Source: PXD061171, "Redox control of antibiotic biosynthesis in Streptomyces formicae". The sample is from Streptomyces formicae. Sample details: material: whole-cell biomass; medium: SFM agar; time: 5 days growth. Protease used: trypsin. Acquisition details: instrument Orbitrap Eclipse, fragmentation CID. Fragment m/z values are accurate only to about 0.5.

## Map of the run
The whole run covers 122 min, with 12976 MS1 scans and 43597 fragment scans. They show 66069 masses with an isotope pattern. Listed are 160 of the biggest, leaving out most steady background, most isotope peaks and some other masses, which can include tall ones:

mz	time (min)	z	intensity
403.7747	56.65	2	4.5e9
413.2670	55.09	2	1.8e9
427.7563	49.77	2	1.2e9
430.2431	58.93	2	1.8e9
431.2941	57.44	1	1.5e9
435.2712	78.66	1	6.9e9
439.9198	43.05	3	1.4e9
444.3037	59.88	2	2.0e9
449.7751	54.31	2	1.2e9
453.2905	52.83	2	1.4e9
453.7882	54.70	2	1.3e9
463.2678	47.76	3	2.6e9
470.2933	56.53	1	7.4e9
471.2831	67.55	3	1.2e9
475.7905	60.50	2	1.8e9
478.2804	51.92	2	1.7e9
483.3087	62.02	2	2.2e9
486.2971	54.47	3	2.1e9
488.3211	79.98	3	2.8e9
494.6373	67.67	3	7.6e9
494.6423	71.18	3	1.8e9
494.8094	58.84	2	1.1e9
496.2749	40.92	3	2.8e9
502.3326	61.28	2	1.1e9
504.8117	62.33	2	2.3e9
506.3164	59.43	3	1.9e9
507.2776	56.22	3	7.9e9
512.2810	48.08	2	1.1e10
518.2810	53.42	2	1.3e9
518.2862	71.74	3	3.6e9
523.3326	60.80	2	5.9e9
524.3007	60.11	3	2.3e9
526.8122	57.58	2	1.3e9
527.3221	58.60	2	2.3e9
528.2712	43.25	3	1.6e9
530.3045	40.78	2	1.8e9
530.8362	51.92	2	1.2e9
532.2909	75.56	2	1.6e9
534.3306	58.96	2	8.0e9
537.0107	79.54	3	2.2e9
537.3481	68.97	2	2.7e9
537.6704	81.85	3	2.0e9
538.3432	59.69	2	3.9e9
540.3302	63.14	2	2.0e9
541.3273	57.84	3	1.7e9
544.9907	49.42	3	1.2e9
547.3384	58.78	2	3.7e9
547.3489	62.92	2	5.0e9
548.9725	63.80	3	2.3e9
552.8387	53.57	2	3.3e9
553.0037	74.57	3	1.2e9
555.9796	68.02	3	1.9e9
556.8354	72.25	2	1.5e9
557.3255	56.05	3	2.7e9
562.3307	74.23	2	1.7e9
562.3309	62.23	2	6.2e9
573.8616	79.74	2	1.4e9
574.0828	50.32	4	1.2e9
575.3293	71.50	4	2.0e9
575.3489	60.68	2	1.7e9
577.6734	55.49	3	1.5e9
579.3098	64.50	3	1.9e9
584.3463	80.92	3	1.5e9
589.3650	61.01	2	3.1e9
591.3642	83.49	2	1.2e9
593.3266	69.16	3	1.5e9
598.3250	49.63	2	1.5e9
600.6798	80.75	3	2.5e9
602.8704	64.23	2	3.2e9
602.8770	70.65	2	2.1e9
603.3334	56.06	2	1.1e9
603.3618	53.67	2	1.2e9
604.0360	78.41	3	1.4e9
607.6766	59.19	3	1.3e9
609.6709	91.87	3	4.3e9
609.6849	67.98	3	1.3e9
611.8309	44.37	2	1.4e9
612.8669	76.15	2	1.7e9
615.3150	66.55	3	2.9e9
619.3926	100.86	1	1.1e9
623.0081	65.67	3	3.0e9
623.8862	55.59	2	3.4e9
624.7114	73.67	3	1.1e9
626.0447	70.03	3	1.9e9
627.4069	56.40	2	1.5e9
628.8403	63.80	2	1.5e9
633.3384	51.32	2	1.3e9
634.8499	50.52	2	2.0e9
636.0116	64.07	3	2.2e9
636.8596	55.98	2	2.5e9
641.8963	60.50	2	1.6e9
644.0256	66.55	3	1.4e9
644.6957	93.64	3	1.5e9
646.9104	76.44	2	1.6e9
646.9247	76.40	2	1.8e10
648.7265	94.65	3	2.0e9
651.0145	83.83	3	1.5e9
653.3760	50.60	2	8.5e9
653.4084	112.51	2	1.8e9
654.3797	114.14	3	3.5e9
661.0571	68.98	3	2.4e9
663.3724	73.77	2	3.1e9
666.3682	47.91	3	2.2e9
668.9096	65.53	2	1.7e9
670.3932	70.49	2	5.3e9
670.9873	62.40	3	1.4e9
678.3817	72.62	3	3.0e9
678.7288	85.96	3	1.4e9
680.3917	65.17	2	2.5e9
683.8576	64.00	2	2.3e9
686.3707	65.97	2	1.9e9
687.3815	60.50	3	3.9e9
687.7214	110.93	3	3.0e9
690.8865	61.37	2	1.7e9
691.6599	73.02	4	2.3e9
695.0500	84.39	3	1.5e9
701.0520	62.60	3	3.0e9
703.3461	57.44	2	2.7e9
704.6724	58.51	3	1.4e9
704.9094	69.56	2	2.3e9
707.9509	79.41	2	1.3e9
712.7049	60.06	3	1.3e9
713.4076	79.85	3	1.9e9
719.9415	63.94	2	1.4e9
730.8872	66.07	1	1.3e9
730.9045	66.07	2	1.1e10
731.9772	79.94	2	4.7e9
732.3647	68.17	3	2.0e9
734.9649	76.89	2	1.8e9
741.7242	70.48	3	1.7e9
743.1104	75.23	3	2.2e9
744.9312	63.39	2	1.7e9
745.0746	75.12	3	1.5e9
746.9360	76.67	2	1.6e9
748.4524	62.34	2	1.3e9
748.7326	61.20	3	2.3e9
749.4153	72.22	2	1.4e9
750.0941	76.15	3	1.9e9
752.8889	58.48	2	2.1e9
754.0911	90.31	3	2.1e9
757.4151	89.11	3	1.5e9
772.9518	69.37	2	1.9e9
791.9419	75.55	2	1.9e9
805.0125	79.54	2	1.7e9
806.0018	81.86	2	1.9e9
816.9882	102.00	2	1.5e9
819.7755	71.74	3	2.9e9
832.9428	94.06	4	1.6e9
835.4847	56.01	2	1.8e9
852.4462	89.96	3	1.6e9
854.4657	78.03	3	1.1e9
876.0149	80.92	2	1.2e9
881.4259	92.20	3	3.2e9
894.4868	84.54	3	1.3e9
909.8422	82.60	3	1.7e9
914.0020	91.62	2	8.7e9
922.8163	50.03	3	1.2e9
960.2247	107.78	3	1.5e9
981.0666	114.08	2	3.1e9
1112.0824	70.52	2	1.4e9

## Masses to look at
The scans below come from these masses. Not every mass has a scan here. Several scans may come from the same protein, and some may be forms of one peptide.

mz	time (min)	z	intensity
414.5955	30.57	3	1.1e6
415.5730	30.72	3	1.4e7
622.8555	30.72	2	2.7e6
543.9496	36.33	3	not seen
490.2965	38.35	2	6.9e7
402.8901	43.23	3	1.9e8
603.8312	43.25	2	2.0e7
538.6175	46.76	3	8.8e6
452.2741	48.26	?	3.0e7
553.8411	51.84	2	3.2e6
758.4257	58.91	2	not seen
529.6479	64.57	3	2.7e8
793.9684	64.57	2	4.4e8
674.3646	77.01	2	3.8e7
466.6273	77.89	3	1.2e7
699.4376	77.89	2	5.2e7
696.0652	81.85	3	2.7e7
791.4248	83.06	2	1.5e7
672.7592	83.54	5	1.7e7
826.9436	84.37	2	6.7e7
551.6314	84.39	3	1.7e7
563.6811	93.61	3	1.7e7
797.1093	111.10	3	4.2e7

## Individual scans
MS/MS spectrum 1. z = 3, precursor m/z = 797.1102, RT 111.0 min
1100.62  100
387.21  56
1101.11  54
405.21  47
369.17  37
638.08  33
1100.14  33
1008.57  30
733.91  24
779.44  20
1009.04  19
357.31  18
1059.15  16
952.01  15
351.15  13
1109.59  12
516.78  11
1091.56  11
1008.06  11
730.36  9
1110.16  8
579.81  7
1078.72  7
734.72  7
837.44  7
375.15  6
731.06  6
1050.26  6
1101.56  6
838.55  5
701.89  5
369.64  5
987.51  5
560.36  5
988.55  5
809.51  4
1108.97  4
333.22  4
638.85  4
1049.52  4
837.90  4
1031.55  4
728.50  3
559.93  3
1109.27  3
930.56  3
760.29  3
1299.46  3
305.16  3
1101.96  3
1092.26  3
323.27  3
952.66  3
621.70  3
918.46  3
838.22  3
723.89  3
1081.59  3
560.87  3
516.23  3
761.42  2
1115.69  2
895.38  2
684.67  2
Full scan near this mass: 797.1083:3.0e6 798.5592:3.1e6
Ions assigned: 638.08 = b10++, 1100.14 = b19-H2O++, 1008.57 = b17++, 357.31 = y4-H2O, 952.01 = b16++, 1109.59 = b19++, 730.36 = b12++, 837.44 = b14++, 375.15 = y4, 701.89 = b11++, 987.51 = y10, 1031.55 = b7, 930.56 = y9, 918.46 = b6, 1115.69 = y11
Putative IDs:
  [TMTpro]-SADQVLLSGVQGITDLITTPG: 90%
Protein: Cell division protein FtsZ (ftsZ, A0A291Q5K3)

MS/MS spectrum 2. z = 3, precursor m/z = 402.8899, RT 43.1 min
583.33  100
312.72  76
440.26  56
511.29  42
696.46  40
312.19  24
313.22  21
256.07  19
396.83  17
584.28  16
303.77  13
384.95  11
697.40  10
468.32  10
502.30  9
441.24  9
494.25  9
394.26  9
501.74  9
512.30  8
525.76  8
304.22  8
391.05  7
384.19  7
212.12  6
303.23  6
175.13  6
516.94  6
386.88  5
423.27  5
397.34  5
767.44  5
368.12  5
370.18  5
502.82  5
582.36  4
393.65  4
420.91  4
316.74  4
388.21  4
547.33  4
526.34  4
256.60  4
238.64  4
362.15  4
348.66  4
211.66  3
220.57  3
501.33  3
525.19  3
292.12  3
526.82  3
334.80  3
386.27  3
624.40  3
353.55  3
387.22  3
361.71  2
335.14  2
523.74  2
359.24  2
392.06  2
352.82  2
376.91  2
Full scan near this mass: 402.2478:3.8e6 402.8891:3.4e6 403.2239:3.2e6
Ions assigned: 583.33 = b2, 312.72 = y5++, 440.26 = y3, 511.29 = y4, 696.46 = b3, 312.19 = y2, 256.07 = y4++, 584.28 = b2 M+1, 697.40 = b3 M+1, 468.32 = b1, 441.24 = y3 M+1, 494.25 = y4-NH3, 512.30 = y4 M+1, 175.13 = y1, 423.27 = y3-NH3, 767.44 = b4, 370.18 = y6++, 624.40 = y5
Putative IDs:
  [TMTpro]-YDLAQHR: 99%
Protein: Tricorn protease homolog (KY5_2665c, A0A291Q885)

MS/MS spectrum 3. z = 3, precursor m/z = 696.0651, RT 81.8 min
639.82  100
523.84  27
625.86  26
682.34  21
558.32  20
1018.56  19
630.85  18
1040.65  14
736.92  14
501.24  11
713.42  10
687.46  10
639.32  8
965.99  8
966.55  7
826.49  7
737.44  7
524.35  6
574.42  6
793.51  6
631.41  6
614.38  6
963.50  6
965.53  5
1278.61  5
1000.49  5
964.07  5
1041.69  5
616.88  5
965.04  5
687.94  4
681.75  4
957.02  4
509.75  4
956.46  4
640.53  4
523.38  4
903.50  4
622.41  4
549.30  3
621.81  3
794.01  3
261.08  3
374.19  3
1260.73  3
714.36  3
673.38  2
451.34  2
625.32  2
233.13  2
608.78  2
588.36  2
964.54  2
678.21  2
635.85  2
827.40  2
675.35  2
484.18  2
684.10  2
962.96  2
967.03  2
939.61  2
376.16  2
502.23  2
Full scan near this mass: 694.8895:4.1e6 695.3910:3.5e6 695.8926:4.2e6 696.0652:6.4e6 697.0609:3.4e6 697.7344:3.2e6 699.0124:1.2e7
Ions assigned: 523.84 = b6++, 1018.56 = a6, 630.85 = b8++, 1040.65 = y9, 736.92 = b10++, 501.24 = y4, 713.42 = y6, 687.46 = b9++, 826.49 = y7, 574.42 = b2, 793.51 = b11++, 614.38 = y5, 1041.69 = y9 M+1, 956.46 = b14++, 1260.73 = b8, 714.36 = y6 M+1, 827.40 = y7 M+1, 939.61 = y8, 502.23 = y4 M+1
Putative IDs:
  [TMTpro]-LREEVDTLIVIPNDR: 99%
Protein: Cell division protein FtsZ (ftsZ, A0A291Q5K3)

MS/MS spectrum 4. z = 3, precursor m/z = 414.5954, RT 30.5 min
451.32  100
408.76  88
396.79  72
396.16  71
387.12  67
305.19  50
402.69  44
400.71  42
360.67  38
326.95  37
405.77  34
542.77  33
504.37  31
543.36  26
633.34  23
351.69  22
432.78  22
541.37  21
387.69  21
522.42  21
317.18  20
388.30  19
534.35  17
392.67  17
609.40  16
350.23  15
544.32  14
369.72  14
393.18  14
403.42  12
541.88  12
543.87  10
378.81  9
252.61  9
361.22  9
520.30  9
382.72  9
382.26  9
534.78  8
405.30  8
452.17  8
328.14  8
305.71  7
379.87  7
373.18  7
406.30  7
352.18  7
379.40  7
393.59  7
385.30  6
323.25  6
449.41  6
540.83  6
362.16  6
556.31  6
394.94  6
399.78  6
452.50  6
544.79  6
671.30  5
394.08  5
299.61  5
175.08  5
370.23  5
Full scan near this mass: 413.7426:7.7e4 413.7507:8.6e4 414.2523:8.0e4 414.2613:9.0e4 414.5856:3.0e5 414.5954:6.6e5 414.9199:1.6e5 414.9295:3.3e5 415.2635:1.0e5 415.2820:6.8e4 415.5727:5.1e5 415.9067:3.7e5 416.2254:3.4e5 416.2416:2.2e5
Ions assigned: 451.32 = y1, 408.76 = precursor-H2O+++, 396.16 = b6++, 305.19 = y3++, 360.67 = b5++, 504.37 = y2-H2O, 633.34 = b4, 522.42 = y2, 317.18 = b4++, 534.35 = a3, 609.40 = y3, 452.17 = y1 M+1
Putative IDs:
  [TMTpro]-LGSASAK[TMTpro]: 80%
  [TMTpro]-GLTGGTK[TMTpro]: 5%
Different peptides fit this precursor.
Protein: Cell division protein FtsZ (ftsZ, A0A291Q5K3), if the peptide is right

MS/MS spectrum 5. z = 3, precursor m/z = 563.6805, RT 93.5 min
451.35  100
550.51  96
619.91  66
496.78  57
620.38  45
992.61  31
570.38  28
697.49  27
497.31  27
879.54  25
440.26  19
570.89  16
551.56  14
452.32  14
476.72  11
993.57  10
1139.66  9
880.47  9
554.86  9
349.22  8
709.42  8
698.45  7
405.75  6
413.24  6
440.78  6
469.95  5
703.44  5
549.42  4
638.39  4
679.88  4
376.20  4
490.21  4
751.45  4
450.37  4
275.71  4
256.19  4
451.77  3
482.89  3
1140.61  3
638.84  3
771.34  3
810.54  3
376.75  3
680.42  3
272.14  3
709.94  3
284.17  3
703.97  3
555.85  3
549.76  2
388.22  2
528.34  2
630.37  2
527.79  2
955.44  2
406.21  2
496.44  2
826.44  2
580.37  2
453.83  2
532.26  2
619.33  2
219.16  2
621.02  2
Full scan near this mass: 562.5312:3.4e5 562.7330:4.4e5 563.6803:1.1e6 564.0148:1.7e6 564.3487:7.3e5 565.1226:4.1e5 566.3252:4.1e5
Ions assigned: 496.78 = b6++, 992.61 = b6, 697.49 = y6, 879.54 = b5, 440.26 = b5++, 993.57 = b6 M+1, 880.47 = b5 M+1, 349.22 = y6++, 698.45 = y6 M+1, 405.75 = y7++, 810.54 = y7, 630.37 = b9++, 580.37 = a2
Putative IDs:
  [TMTpro]-RFAAEIAPVVRR: 75%
  anything else: 25%
Protein: LLM class flavin-dependent oxidoreductase (J4032_11145, A0ABY3WNC8), if the peptide is right

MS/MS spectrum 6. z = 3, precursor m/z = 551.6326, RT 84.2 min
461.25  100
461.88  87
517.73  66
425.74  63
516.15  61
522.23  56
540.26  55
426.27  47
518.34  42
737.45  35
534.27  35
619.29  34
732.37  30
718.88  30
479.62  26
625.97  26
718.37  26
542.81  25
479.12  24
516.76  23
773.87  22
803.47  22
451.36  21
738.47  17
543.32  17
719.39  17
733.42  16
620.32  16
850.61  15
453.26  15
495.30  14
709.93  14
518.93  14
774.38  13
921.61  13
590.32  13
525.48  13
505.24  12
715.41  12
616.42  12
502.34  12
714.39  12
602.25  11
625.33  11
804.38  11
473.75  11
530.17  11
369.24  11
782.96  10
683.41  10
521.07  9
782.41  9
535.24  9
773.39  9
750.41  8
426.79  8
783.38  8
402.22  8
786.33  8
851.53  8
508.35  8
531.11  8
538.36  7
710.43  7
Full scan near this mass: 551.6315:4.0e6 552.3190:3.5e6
Ions assigned: 461.25 = b6++ or b2, 517.73 = b7++, 737.45 = b4, 619.29 = y6, 732.37 = y7, 718.37 = b11++, 803.47 = y8, 738.47 = b4 M+1, 733.42 = y7 M+1, 620.32 = y6 M+1, 850.61 = b5, 921.61 = b6, 590.32 = b3, 505.24 = y5, 625.33 = b9++, 804.38 = y8 M+1, 782.41 = b12++, 786.33 = y8-NH3, 851.53 = b5 M+1
Putative IDs:
  [TMTpro]-GVEFIAINTDAQA: 99%
Protein: Cell division protein FtsZ (ftsZ, A0A291Q5K3)

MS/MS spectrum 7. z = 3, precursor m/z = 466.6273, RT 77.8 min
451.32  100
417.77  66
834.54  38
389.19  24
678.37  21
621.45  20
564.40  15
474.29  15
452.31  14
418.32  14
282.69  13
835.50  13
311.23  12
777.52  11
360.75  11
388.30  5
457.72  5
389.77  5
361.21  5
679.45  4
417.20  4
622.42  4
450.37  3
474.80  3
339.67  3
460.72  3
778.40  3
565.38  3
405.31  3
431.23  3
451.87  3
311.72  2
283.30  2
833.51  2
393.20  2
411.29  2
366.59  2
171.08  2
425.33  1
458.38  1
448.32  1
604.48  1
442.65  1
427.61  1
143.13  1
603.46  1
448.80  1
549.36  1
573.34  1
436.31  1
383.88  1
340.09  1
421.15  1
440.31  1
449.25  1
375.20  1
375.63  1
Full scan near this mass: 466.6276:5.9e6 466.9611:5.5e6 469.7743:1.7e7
Ions assigned: 451.32 = y1, 417.77 = b5++, 834.54 = b5, 389.19 = b4++, 678.37 = b3, 621.45 = y3, 564.40 = y2, 474.29 = b6++, 282.69 = y2++, 835.50 = b5 M+1, 311.23 = y3++, 777.52 = b4, 360.75 = y4++, 679.45 = b3 M+1, 622.42 = y3 M+1, 460.72 = precursor-H2O+++, 778.40 = b4 M+1, 565.38 = y2 M+1
Putative IDs:
  [TMTpro]-MIEVGLK[TMTpro]: 99%
Protein: Cell division protein FtsZ (ftsZ, A0A291Q5K3)

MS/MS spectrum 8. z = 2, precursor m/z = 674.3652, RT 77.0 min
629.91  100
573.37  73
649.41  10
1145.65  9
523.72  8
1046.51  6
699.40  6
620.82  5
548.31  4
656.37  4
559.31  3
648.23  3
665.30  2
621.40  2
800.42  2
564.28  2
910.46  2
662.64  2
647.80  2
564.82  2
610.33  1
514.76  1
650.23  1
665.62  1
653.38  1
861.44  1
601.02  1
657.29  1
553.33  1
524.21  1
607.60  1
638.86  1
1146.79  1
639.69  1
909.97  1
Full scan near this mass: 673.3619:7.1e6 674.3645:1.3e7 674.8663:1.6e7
Ions assigned: 649.41 = b3, 1145.65 = b8, 1046.51 = b7, 699.40 = y7, 548.31 = b2, 665.30 = precursor-H2O++, 621.40 = a3, 800.42 = y8, 650.23 = b3 M+1, 1146.79 = b8 M+1
Putative IDs:
  [TMTpro]-GWTPDGQVLA: 90%
Protein: Tricorn protease homolog (KY5_2665c, A0A291Q885)

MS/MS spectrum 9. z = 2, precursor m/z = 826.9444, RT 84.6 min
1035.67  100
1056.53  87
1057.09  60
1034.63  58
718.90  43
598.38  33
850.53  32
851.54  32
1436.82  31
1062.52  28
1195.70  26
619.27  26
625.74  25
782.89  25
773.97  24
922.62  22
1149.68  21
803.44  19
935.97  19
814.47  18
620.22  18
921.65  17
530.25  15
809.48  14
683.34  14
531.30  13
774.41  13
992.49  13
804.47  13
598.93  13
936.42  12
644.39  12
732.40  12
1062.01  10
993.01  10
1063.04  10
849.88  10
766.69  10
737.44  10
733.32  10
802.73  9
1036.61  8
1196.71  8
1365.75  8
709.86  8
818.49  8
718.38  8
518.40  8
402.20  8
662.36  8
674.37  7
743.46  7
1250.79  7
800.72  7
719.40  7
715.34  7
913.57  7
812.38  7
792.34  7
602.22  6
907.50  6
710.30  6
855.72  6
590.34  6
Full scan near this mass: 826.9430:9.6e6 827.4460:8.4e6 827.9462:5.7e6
Same neutral mass as scan 6, at another charge and at about the same time. The peaks in common include scan 6's b3, b4, b5, b6, y6, y7 and y8.
Ions assigned: 1034.63 = b7, 850.53 = b5, 619.27 = y6, 803.44 = y8, 921.65 = b6, 732.40 = y7, 737.44 = b4, 715.34 = y7-NH3, 602.22 = y6-NH3, 590.34 = b3
Putative IDs:
  [TMTpro]-GVEFIAINTDAQA: 85%
  anything else: 15%
Protein: Cell division protein FtsZ (ftsZ, A0A291Q5K3)

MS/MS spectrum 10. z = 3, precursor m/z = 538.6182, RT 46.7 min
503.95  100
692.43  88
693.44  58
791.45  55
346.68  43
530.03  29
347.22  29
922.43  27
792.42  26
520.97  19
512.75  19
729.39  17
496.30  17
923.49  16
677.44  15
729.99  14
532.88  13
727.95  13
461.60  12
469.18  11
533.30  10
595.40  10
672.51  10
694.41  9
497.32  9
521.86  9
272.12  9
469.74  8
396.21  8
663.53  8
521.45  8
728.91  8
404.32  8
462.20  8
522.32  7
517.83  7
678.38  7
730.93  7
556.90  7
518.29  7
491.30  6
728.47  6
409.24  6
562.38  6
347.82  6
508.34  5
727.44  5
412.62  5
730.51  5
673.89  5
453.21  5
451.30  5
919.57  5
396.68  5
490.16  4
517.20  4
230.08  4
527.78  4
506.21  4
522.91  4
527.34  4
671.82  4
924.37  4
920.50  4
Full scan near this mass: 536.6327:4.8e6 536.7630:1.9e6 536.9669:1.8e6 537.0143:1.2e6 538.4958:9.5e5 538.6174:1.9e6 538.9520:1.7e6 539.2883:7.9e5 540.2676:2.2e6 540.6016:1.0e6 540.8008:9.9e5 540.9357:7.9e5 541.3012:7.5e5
Ions assigned: 692.43 = y6, 791.45 = b5, 346.68 = y6++, 922.43 = b6, 792.42 = b5 M+1, 496.30 = y4, 923.49 = b6 M+1, 677.44 = b4, 532.88 = precursor-H2O+++, 469.18 = y8++, 595.40 = y5, 272.12 = y2, 396.21 = b5++, 404.32 = b1, 678.38 = b4 M+1, 491.30 = b2, 409.24 = y3
Putative IDs:
  [TMTpro]-VSADNMPVSHPR: 99%
Protein: Tricorn protease homolog (KY5_2665c, A0A291Q885)

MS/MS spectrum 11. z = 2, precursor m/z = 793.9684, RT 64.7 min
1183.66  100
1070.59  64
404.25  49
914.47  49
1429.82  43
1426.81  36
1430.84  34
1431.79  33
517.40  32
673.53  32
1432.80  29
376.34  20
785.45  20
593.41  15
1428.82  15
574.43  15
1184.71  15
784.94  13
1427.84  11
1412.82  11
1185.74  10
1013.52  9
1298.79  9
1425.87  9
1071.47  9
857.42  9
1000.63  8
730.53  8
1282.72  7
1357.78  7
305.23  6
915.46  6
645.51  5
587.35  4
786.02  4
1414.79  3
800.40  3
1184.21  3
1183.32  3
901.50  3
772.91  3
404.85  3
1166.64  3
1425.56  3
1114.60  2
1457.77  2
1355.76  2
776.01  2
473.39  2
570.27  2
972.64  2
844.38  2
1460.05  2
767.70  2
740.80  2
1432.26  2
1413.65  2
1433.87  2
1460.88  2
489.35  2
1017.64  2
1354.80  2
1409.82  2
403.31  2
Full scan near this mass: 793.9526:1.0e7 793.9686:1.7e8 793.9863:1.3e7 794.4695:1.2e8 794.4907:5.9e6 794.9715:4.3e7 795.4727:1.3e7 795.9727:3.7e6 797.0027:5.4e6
Ions assigned: 1183.66 = y13, 1070.59 = y12, 404.25 = b1, 914.47 = y10, 517.40 = b2, 673.53 = b4, 376.34 = a1, 574.43 = b3, 784.94 = precursor-H2O++, 1412.82 = b13, 1185.74 = b11, 1013.52 = y11, 1298.79 = b12, 1071.47 = y12 M+1, 857.42 = y9, 1000.63 = b9, 730.53 = b5, 915.46 = y10 M+1, 645.51 = a4, 587.35 = y5, 800.40 = y8, 901.50 = b8, 1166.64 = y13-NH3, 1114.60 = b10, 473.39 = y4, 570.27 = y5-NH3, 972.64 = a9, 844.38 = b7, 1413.65 = b13 M+1, 489.35 = a2
Putative IDs:
  [TMTpro]-VIGVGGGGVNAINR: 99%
Protein: Cell division protein FtsZ (ftsZ, A0A291Q5K3)

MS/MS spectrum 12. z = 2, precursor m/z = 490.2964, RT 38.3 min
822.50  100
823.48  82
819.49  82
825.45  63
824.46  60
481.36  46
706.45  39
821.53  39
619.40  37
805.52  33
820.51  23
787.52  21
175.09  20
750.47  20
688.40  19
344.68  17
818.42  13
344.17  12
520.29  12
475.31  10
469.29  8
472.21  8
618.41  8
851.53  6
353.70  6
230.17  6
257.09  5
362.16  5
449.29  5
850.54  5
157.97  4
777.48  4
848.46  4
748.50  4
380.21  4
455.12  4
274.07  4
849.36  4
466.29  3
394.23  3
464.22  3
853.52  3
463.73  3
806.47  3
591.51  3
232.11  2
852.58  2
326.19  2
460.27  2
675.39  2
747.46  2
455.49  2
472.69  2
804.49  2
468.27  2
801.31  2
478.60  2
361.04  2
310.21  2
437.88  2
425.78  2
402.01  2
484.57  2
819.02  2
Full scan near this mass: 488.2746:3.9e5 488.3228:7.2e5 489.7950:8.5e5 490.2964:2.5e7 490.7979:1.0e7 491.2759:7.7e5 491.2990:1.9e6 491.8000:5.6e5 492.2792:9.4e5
Ions assigned: 481.36 = precursor-H2O++, 706.45 = b5, 619.40 = b4, 805.52 = b6, 787.52 = b6-H2O, 175.09 = y1, 688.40 = b5-H2O, 344.17 = y3-NH3, 520.29 = b3, 618.41 = y6, 362.16 = b1, 449.29 = b2, 777.48 = a6, 274.07 = y2, 806.47 = b6 M+1, 460.27 = y4
Putative IDs:
  [TMTpro]-GSAVSVR: 99%
Protein: Tricorn protease homolog (KY5_2665c, A0A291Q885)

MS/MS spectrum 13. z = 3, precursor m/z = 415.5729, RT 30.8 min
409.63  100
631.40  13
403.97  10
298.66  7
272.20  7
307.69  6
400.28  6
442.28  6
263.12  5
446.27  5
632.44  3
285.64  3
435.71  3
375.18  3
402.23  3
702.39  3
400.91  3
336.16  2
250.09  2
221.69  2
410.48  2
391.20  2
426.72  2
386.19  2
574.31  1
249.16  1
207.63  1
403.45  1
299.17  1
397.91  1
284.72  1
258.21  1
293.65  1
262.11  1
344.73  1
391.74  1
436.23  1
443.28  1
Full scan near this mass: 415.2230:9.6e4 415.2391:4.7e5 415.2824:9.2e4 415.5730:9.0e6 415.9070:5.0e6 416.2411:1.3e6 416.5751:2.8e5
Ions assigned: 409.63 = precursor-H2O+++, 631.40 = y6, 272.20 = b2++, 400.28 = b5++, 442.28 = b1, 446.27 = y4, 632.44 = y6 M+1, 435.71 = b6++, 375.18 = y3, 402.23 = y8++, 702.39 = y7, 336.16 = b4++, 443.28 = b1 M+1
Putative IDs:
  [TMTpro]-HTAGQALSR: 99%
Protein: Putative ATPase (KY5_1602, A0A291Q4D4)

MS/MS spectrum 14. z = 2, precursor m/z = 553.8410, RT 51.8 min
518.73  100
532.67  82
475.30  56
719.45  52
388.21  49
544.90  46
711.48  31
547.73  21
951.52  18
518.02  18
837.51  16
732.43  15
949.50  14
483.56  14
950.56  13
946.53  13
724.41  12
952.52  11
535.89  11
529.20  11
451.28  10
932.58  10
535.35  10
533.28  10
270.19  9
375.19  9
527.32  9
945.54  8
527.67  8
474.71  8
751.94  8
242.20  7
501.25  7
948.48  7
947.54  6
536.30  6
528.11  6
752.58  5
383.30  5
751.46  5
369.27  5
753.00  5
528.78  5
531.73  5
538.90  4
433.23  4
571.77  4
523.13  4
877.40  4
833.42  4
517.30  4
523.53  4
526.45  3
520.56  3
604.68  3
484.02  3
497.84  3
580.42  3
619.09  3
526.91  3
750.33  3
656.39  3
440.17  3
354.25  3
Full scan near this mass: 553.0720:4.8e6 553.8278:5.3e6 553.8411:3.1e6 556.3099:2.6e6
Ions assigned: none made
Putative IDs: unassigned

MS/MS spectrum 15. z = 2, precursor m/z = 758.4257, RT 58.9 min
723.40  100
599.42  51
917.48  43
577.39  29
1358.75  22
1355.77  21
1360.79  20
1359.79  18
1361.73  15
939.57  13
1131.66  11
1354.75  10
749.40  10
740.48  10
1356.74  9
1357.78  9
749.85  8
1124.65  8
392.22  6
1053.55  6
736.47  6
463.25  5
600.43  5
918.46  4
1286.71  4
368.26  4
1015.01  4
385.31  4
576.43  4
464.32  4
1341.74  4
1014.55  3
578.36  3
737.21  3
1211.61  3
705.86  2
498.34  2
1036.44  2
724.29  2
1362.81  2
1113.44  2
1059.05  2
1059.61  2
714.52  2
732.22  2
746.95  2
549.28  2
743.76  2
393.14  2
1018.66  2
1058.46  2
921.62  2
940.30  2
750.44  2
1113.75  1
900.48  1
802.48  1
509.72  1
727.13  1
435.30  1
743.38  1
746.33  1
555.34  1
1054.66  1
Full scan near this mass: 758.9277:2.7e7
Ions assigned: 599.42 = y5, 917.48 = b6, 577.39 = b3, 939.57 = y8, 1131.66 = b8, 749.40 = precursor-H2O++, 1124.65 = y10, 392.22 = b1, 1053.55 = y9, 463.25 = b2, 600.43 = y5 M+1, 918.46 = b6 M+1, 368.26 = y3-NH3, 385.31 = y3, 1341.74 = b10, 578.36 = b3 M+1, 1211.61 = b9-NH3, 498.34 = y4, 393.14 = b1 M+1, 802.48 = b5, 1054.66 = y9 M+1
Putative IDs:
  [TMTpro]-SANPQDTLPIR: 99%
Protein: Putative ATPase (KY5_1602, A0A291Q4D4)

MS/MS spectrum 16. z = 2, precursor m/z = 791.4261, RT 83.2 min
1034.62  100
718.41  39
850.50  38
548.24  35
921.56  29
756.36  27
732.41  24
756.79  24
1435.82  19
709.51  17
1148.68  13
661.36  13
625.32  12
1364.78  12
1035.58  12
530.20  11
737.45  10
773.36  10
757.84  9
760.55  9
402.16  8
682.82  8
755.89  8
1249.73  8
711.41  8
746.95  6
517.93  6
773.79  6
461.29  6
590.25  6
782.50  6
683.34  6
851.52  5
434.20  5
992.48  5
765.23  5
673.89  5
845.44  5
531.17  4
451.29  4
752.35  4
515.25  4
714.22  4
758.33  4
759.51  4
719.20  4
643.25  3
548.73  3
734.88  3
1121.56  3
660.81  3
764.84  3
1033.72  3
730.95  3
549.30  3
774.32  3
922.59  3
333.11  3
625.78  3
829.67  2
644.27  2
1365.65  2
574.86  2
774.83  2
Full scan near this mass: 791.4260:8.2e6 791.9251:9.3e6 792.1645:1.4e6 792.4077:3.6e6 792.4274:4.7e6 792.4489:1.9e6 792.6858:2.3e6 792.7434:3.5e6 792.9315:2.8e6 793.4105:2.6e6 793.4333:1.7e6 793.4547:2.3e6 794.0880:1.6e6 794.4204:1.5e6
Compared with scan 9, the neutral mass is about 71.04 Da lighter. The peaks in common include that scan's b3, b4, b5, b6 and b7. Moved by the same mass: that scan's y6 to 548.24 (y5 here), y7 to 661.36 (y6 here), y8 to 732.41 (y7 here).
Ions assigned: 1034.62 = b7, 850.50 = b5, 548.24 = y5, 921.56 = b6, 732.41 = y7, 1435.82 = b11, 709.51 = a4, 1148.68 = b8, 661.36 = y6, 1364.78 = b10, 1035.58 = b7 M+1, 530.20 = y5-H2O, 737.45 = b4, 1249.73 = b9, 461.29 = b2, 590.25 = b3, 782.50 = precursor-H2O++, 851.52 = b5 M+1, 434.20 = y4, 992.48 = y9, 845.44 = y8, 643.25 = y6-H2O, 1121.56 = y10, 922.59 = b6 M+1, 333.11 = y3, 1365.65 = b10 M+1
Putative IDs:
  [TMTpro]-GVEFIAINTDAQ: 99%
Protein: Cell division protein FtsZ (ftsZ, A0A291Q5K3)

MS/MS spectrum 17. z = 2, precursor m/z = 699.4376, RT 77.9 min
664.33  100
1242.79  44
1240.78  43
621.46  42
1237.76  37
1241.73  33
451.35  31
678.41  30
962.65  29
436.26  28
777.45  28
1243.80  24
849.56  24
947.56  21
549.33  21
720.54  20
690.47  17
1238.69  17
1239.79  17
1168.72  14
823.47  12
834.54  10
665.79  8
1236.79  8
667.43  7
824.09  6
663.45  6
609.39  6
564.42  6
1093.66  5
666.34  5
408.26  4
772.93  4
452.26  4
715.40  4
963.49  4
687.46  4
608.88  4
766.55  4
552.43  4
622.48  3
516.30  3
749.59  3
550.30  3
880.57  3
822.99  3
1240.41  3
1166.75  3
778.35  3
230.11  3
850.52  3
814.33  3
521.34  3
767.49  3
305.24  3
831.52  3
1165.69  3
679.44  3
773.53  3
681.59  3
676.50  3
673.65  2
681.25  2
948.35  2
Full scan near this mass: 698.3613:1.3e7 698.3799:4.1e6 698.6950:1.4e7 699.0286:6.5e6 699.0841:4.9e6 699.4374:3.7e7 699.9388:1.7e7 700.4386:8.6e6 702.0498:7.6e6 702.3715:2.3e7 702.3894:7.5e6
Same neutral mass as scan 7, at another charge and at about the same time. Recurring here: scan 7's b3, b4, b5, y1, y2 and y3.
Ions assigned: 621.46 = y3, 451.35 = y1, 678.41 = b3, 962.65 = y6, 436.26 = b1, 777.45 = b4, 849.56 = y5, 947.56 = b6, 549.33 = b2, 720.54 = y4, 690.47 = precursor-H2O++, 834.54 = b5, 564.42 = y2, 408.26 = a1, 452.26 = y1 M+1, 963.49 = y6 M+1, 622.48 = y3 M+1, 550.30 = b2 M+1, 778.35 = b4 M+1, 850.52 = y5 M+1, 521.34 = a2, 831.52 = y5-H2O, 679.44 = b3 M+1
Putative IDs:
  [TMTpro]-MIEVGLK[TMTpro]: 99%
Protein: Cell division protein FtsZ (ftsZ, A0A291Q5K3)

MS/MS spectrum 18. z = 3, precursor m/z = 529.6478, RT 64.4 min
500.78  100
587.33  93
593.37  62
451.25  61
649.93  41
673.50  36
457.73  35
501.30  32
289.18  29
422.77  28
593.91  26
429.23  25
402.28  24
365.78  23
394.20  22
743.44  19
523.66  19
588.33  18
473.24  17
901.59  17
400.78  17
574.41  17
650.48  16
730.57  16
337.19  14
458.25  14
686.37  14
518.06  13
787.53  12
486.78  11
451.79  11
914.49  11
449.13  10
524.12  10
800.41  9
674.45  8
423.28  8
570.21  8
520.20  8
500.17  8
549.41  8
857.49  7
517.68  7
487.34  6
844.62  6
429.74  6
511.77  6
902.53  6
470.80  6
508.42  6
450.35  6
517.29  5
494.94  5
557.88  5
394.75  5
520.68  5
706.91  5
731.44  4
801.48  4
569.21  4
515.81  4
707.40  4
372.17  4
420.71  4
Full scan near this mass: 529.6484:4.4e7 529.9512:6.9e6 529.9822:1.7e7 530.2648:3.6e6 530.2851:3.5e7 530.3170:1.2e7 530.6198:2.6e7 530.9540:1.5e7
Same neutral mass as scan 11, in a different charge state and at about the same time. Shared peaks include that scan's b5, b7, b8, y4, y5, y8, y9 and y10.
Ions assigned: 500.78 = b9++, 587.33 = y5, 593.37 = b11++, 451.25 = b8++, 649.93 = b12++, 673.50 = b4, 457.73 = y10++, 289.18 = y2, 422.77 = b7++, 429.23 = y9++, 402.28 = y3, 743.44 = y7, 523.66 = precursor-H2O+++, 588.33 = y5 M+1, 473.24 = y4, 901.59 = b8, 400.78 = y8++, 574.41 = b3, 730.57 = b5, 686.37 = y6, 787.53 = b6, 914.49 = y10, 800.41 = y8, 674.45 = b4 M+1, 857.49 = y9, 844.62 = b7, 902.53 = b8 M+1, 517.29 = b2, 557.88 = b10++, 706.91 = b13++, 731.44 = b5 M+1, 801.48 = y8 M+1, 372.17 = y7++
Putative IDs:
  [TMTpro]-VIGVGGGGVNAINR: 99%
Protein: Cell division protein FtsZ (ftsZ, A0A291Q5K3)

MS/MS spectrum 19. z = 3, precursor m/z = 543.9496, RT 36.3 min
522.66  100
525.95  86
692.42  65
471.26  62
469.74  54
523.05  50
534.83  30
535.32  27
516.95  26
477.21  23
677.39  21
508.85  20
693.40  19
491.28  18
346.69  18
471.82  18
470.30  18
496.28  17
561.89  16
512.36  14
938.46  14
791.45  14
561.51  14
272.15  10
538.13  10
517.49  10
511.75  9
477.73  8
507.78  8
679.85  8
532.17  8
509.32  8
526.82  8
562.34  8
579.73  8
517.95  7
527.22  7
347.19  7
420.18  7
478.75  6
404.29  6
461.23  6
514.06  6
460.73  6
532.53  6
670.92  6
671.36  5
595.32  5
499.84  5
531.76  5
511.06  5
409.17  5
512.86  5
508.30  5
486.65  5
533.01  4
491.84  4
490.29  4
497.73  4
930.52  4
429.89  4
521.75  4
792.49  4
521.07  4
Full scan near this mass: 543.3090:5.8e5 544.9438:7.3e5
Relative to scan 10, the neutral mass is about 15.99 Da heavier. Recurring here: scan 10's b4, b5, y2, y3, y4, y5, y6 and y6++. Moved by the same mass, divided by the ion's charge: scan 10's b6 to 938.46, y8++ to 477.21.
Ions assigned: 525.95 = y9-H2O++, 692.42 = y6, 469.74 = b6++, 534.83 = y9++, 477.21 = y8++, 677.39 = b4, 693.40 = y6 M+1, 491.28 = b2, 346.69 = y6++, 496.28 = y4, 938.46 = b6, 791.45 = b5, 272.15 = y2, 538.13 = precursor-H2O+++, 679.85 = b10++, 420.18 = y7++, 404.29 = b1, 460.73 = b6-H2O++, 595.32 = y5, 409.17 = y3, 792.49 = b5 M+1
Putative IDs:
  [TMTpro]-VSADNM[Oxidation]PVSHPR: 99%
Protein: Tricorn protease homolog (KY5_2665c, A0A291Q885)

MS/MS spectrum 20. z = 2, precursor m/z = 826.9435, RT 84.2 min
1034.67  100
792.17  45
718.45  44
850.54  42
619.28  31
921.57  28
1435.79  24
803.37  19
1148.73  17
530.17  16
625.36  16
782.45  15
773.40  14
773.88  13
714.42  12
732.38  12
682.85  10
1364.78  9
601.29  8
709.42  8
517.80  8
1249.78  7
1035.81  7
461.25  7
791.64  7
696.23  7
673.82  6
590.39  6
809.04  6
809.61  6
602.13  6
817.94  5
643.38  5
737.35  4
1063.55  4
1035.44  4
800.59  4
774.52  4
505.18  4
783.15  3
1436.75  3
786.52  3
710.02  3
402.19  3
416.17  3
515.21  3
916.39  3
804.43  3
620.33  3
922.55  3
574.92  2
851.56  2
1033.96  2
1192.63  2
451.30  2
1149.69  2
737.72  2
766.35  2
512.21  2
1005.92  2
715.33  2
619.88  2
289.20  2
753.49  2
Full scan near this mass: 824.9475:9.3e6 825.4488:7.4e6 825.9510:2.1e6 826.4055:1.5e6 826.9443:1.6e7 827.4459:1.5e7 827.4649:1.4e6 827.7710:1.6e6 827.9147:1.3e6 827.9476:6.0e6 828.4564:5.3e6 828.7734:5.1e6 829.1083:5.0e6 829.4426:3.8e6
The same precursor as scan 9 and at about the same time. Recurring here: scan 9's b3, b4, b5, b6, b7, y6, y7 and y8.
Ions assigned: 1034.67 = b7, 850.54 = b5, 619.28 = y6, 921.57 = b6, 1435.79 = b11, 803.37 = y8, 1148.73 = b8, 714.42 = y7-H2O, 732.38 = y7, 1364.78 = b10, 601.29 = y6-H2O, 709.42 = a4, 1249.78 = b9, 461.25 = b2, 590.39 = b3, 817.94 = precursor-H2O++, 737.35 = b4, 1063.55 = y10, 505.18 = y5, 1436.75 = b11 M+1, 804.43 = y8 M+1, 922.55 = b6 M+1, 851.56 = b5 M+1, 1192.63 = y11, 1149.69 = b8 M+1, 289.20 = y3
Putative IDs:
  [TMTpro]-GVEFIAINTDAQA: 99%
Protein: Cell division protein FtsZ (ftsZ, A0A291Q5K3)

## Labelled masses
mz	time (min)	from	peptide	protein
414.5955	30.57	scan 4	[TMTpro]-LGSASAK[TMTpro] (uncertain)	ftsZ, if the peptide is right
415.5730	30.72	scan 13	[TMTpro]-HTAGQALSR	Putative ATPase (A0A291Q4D4)
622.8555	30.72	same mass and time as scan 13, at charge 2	[TMTpro]-HTAGQALSR	Putative ATPase (A0A291Q4D4)
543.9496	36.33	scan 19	[TMTpro]-VSADNM[Oxidation]PVSHPR	Tricorn protease homolog (A0A291Q885)
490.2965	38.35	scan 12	[TMTpro]-GSAVSVR	Tricorn protease homolog (A0A291Q885)
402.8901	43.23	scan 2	[TMTpro]-YDLAQHR	Tricorn protease homolog (A0A291Q885)
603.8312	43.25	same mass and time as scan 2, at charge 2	[TMTpro]-YDLAQHR	Tricorn protease homolog (A0A291Q885)
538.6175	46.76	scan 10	[TMTpro]-VSADNMPVSHPR	Tricorn protease homolog (A0A291Q885)
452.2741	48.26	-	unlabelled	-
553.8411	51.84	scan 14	unlabelled	-
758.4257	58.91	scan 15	[TMTpro]-SANPQDTLPIR	Putative ATPase (A0A291Q4D4)
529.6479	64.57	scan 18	[TMTpro]-VIGVGGGGVNAINR	ftsZ
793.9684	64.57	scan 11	[TMTpro]-VIGVGGGGVNAINR	ftsZ
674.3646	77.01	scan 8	[TMTpro]-GWTPDGQVLA	Tricorn protease homolog (A0A291Q885)
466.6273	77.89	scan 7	[TMTpro]-MIEVGLK[TMTpro]	ftsZ
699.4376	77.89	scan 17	[TMTpro]-MIEVGLK[TMTpro]	ftsZ
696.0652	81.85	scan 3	[TMTpro]-LREEVDTLIVIPNDR	ftsZ
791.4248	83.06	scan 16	[TMTpro]-GVEFIAINTDAQ	ftsZ
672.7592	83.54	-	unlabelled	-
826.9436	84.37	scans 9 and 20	[TMTpro]-GVEFIAINTDAQA	ftsZ
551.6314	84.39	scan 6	[TMTpro]-GVEFIAINTDAQA	ftsZ
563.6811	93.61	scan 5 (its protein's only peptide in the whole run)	[TMTpro]-RFAAEIAPVVRR (uncertain)	LLM class flavin-dependent oxidoreductase (A0ABY3WNC8), if the peptide is right (rests on one peptide)
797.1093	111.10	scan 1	[TMTpro]-SADQVLLSGVQGITDLITTPG	ftsZ

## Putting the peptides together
- Scans 1, 3, 6, 7, 9, 11, 16, 17, 18 and 20: 6 peptides of Cell division protein FtsZ (ftsZ, A0A291Q5K3). These scans cover residues 13-46, 151-165 and 182-202 of its 406 residues. Scan 4 may belong here too.
- Scans 2, 8, 10, 12 and 19: 4 peptides of Tricorn protease homolog (KY5_2665c, A0A291Q885). These scans cover residues 41-52, 97-106, 306-312 and 615-621 of its 1075 residues.
- Scans 13 and 15: 2 peptides of Putative ATPase (KY5_1602, A0A291Q4D4). These scans cover residues 14-24 and 271-279 of its 376 residues.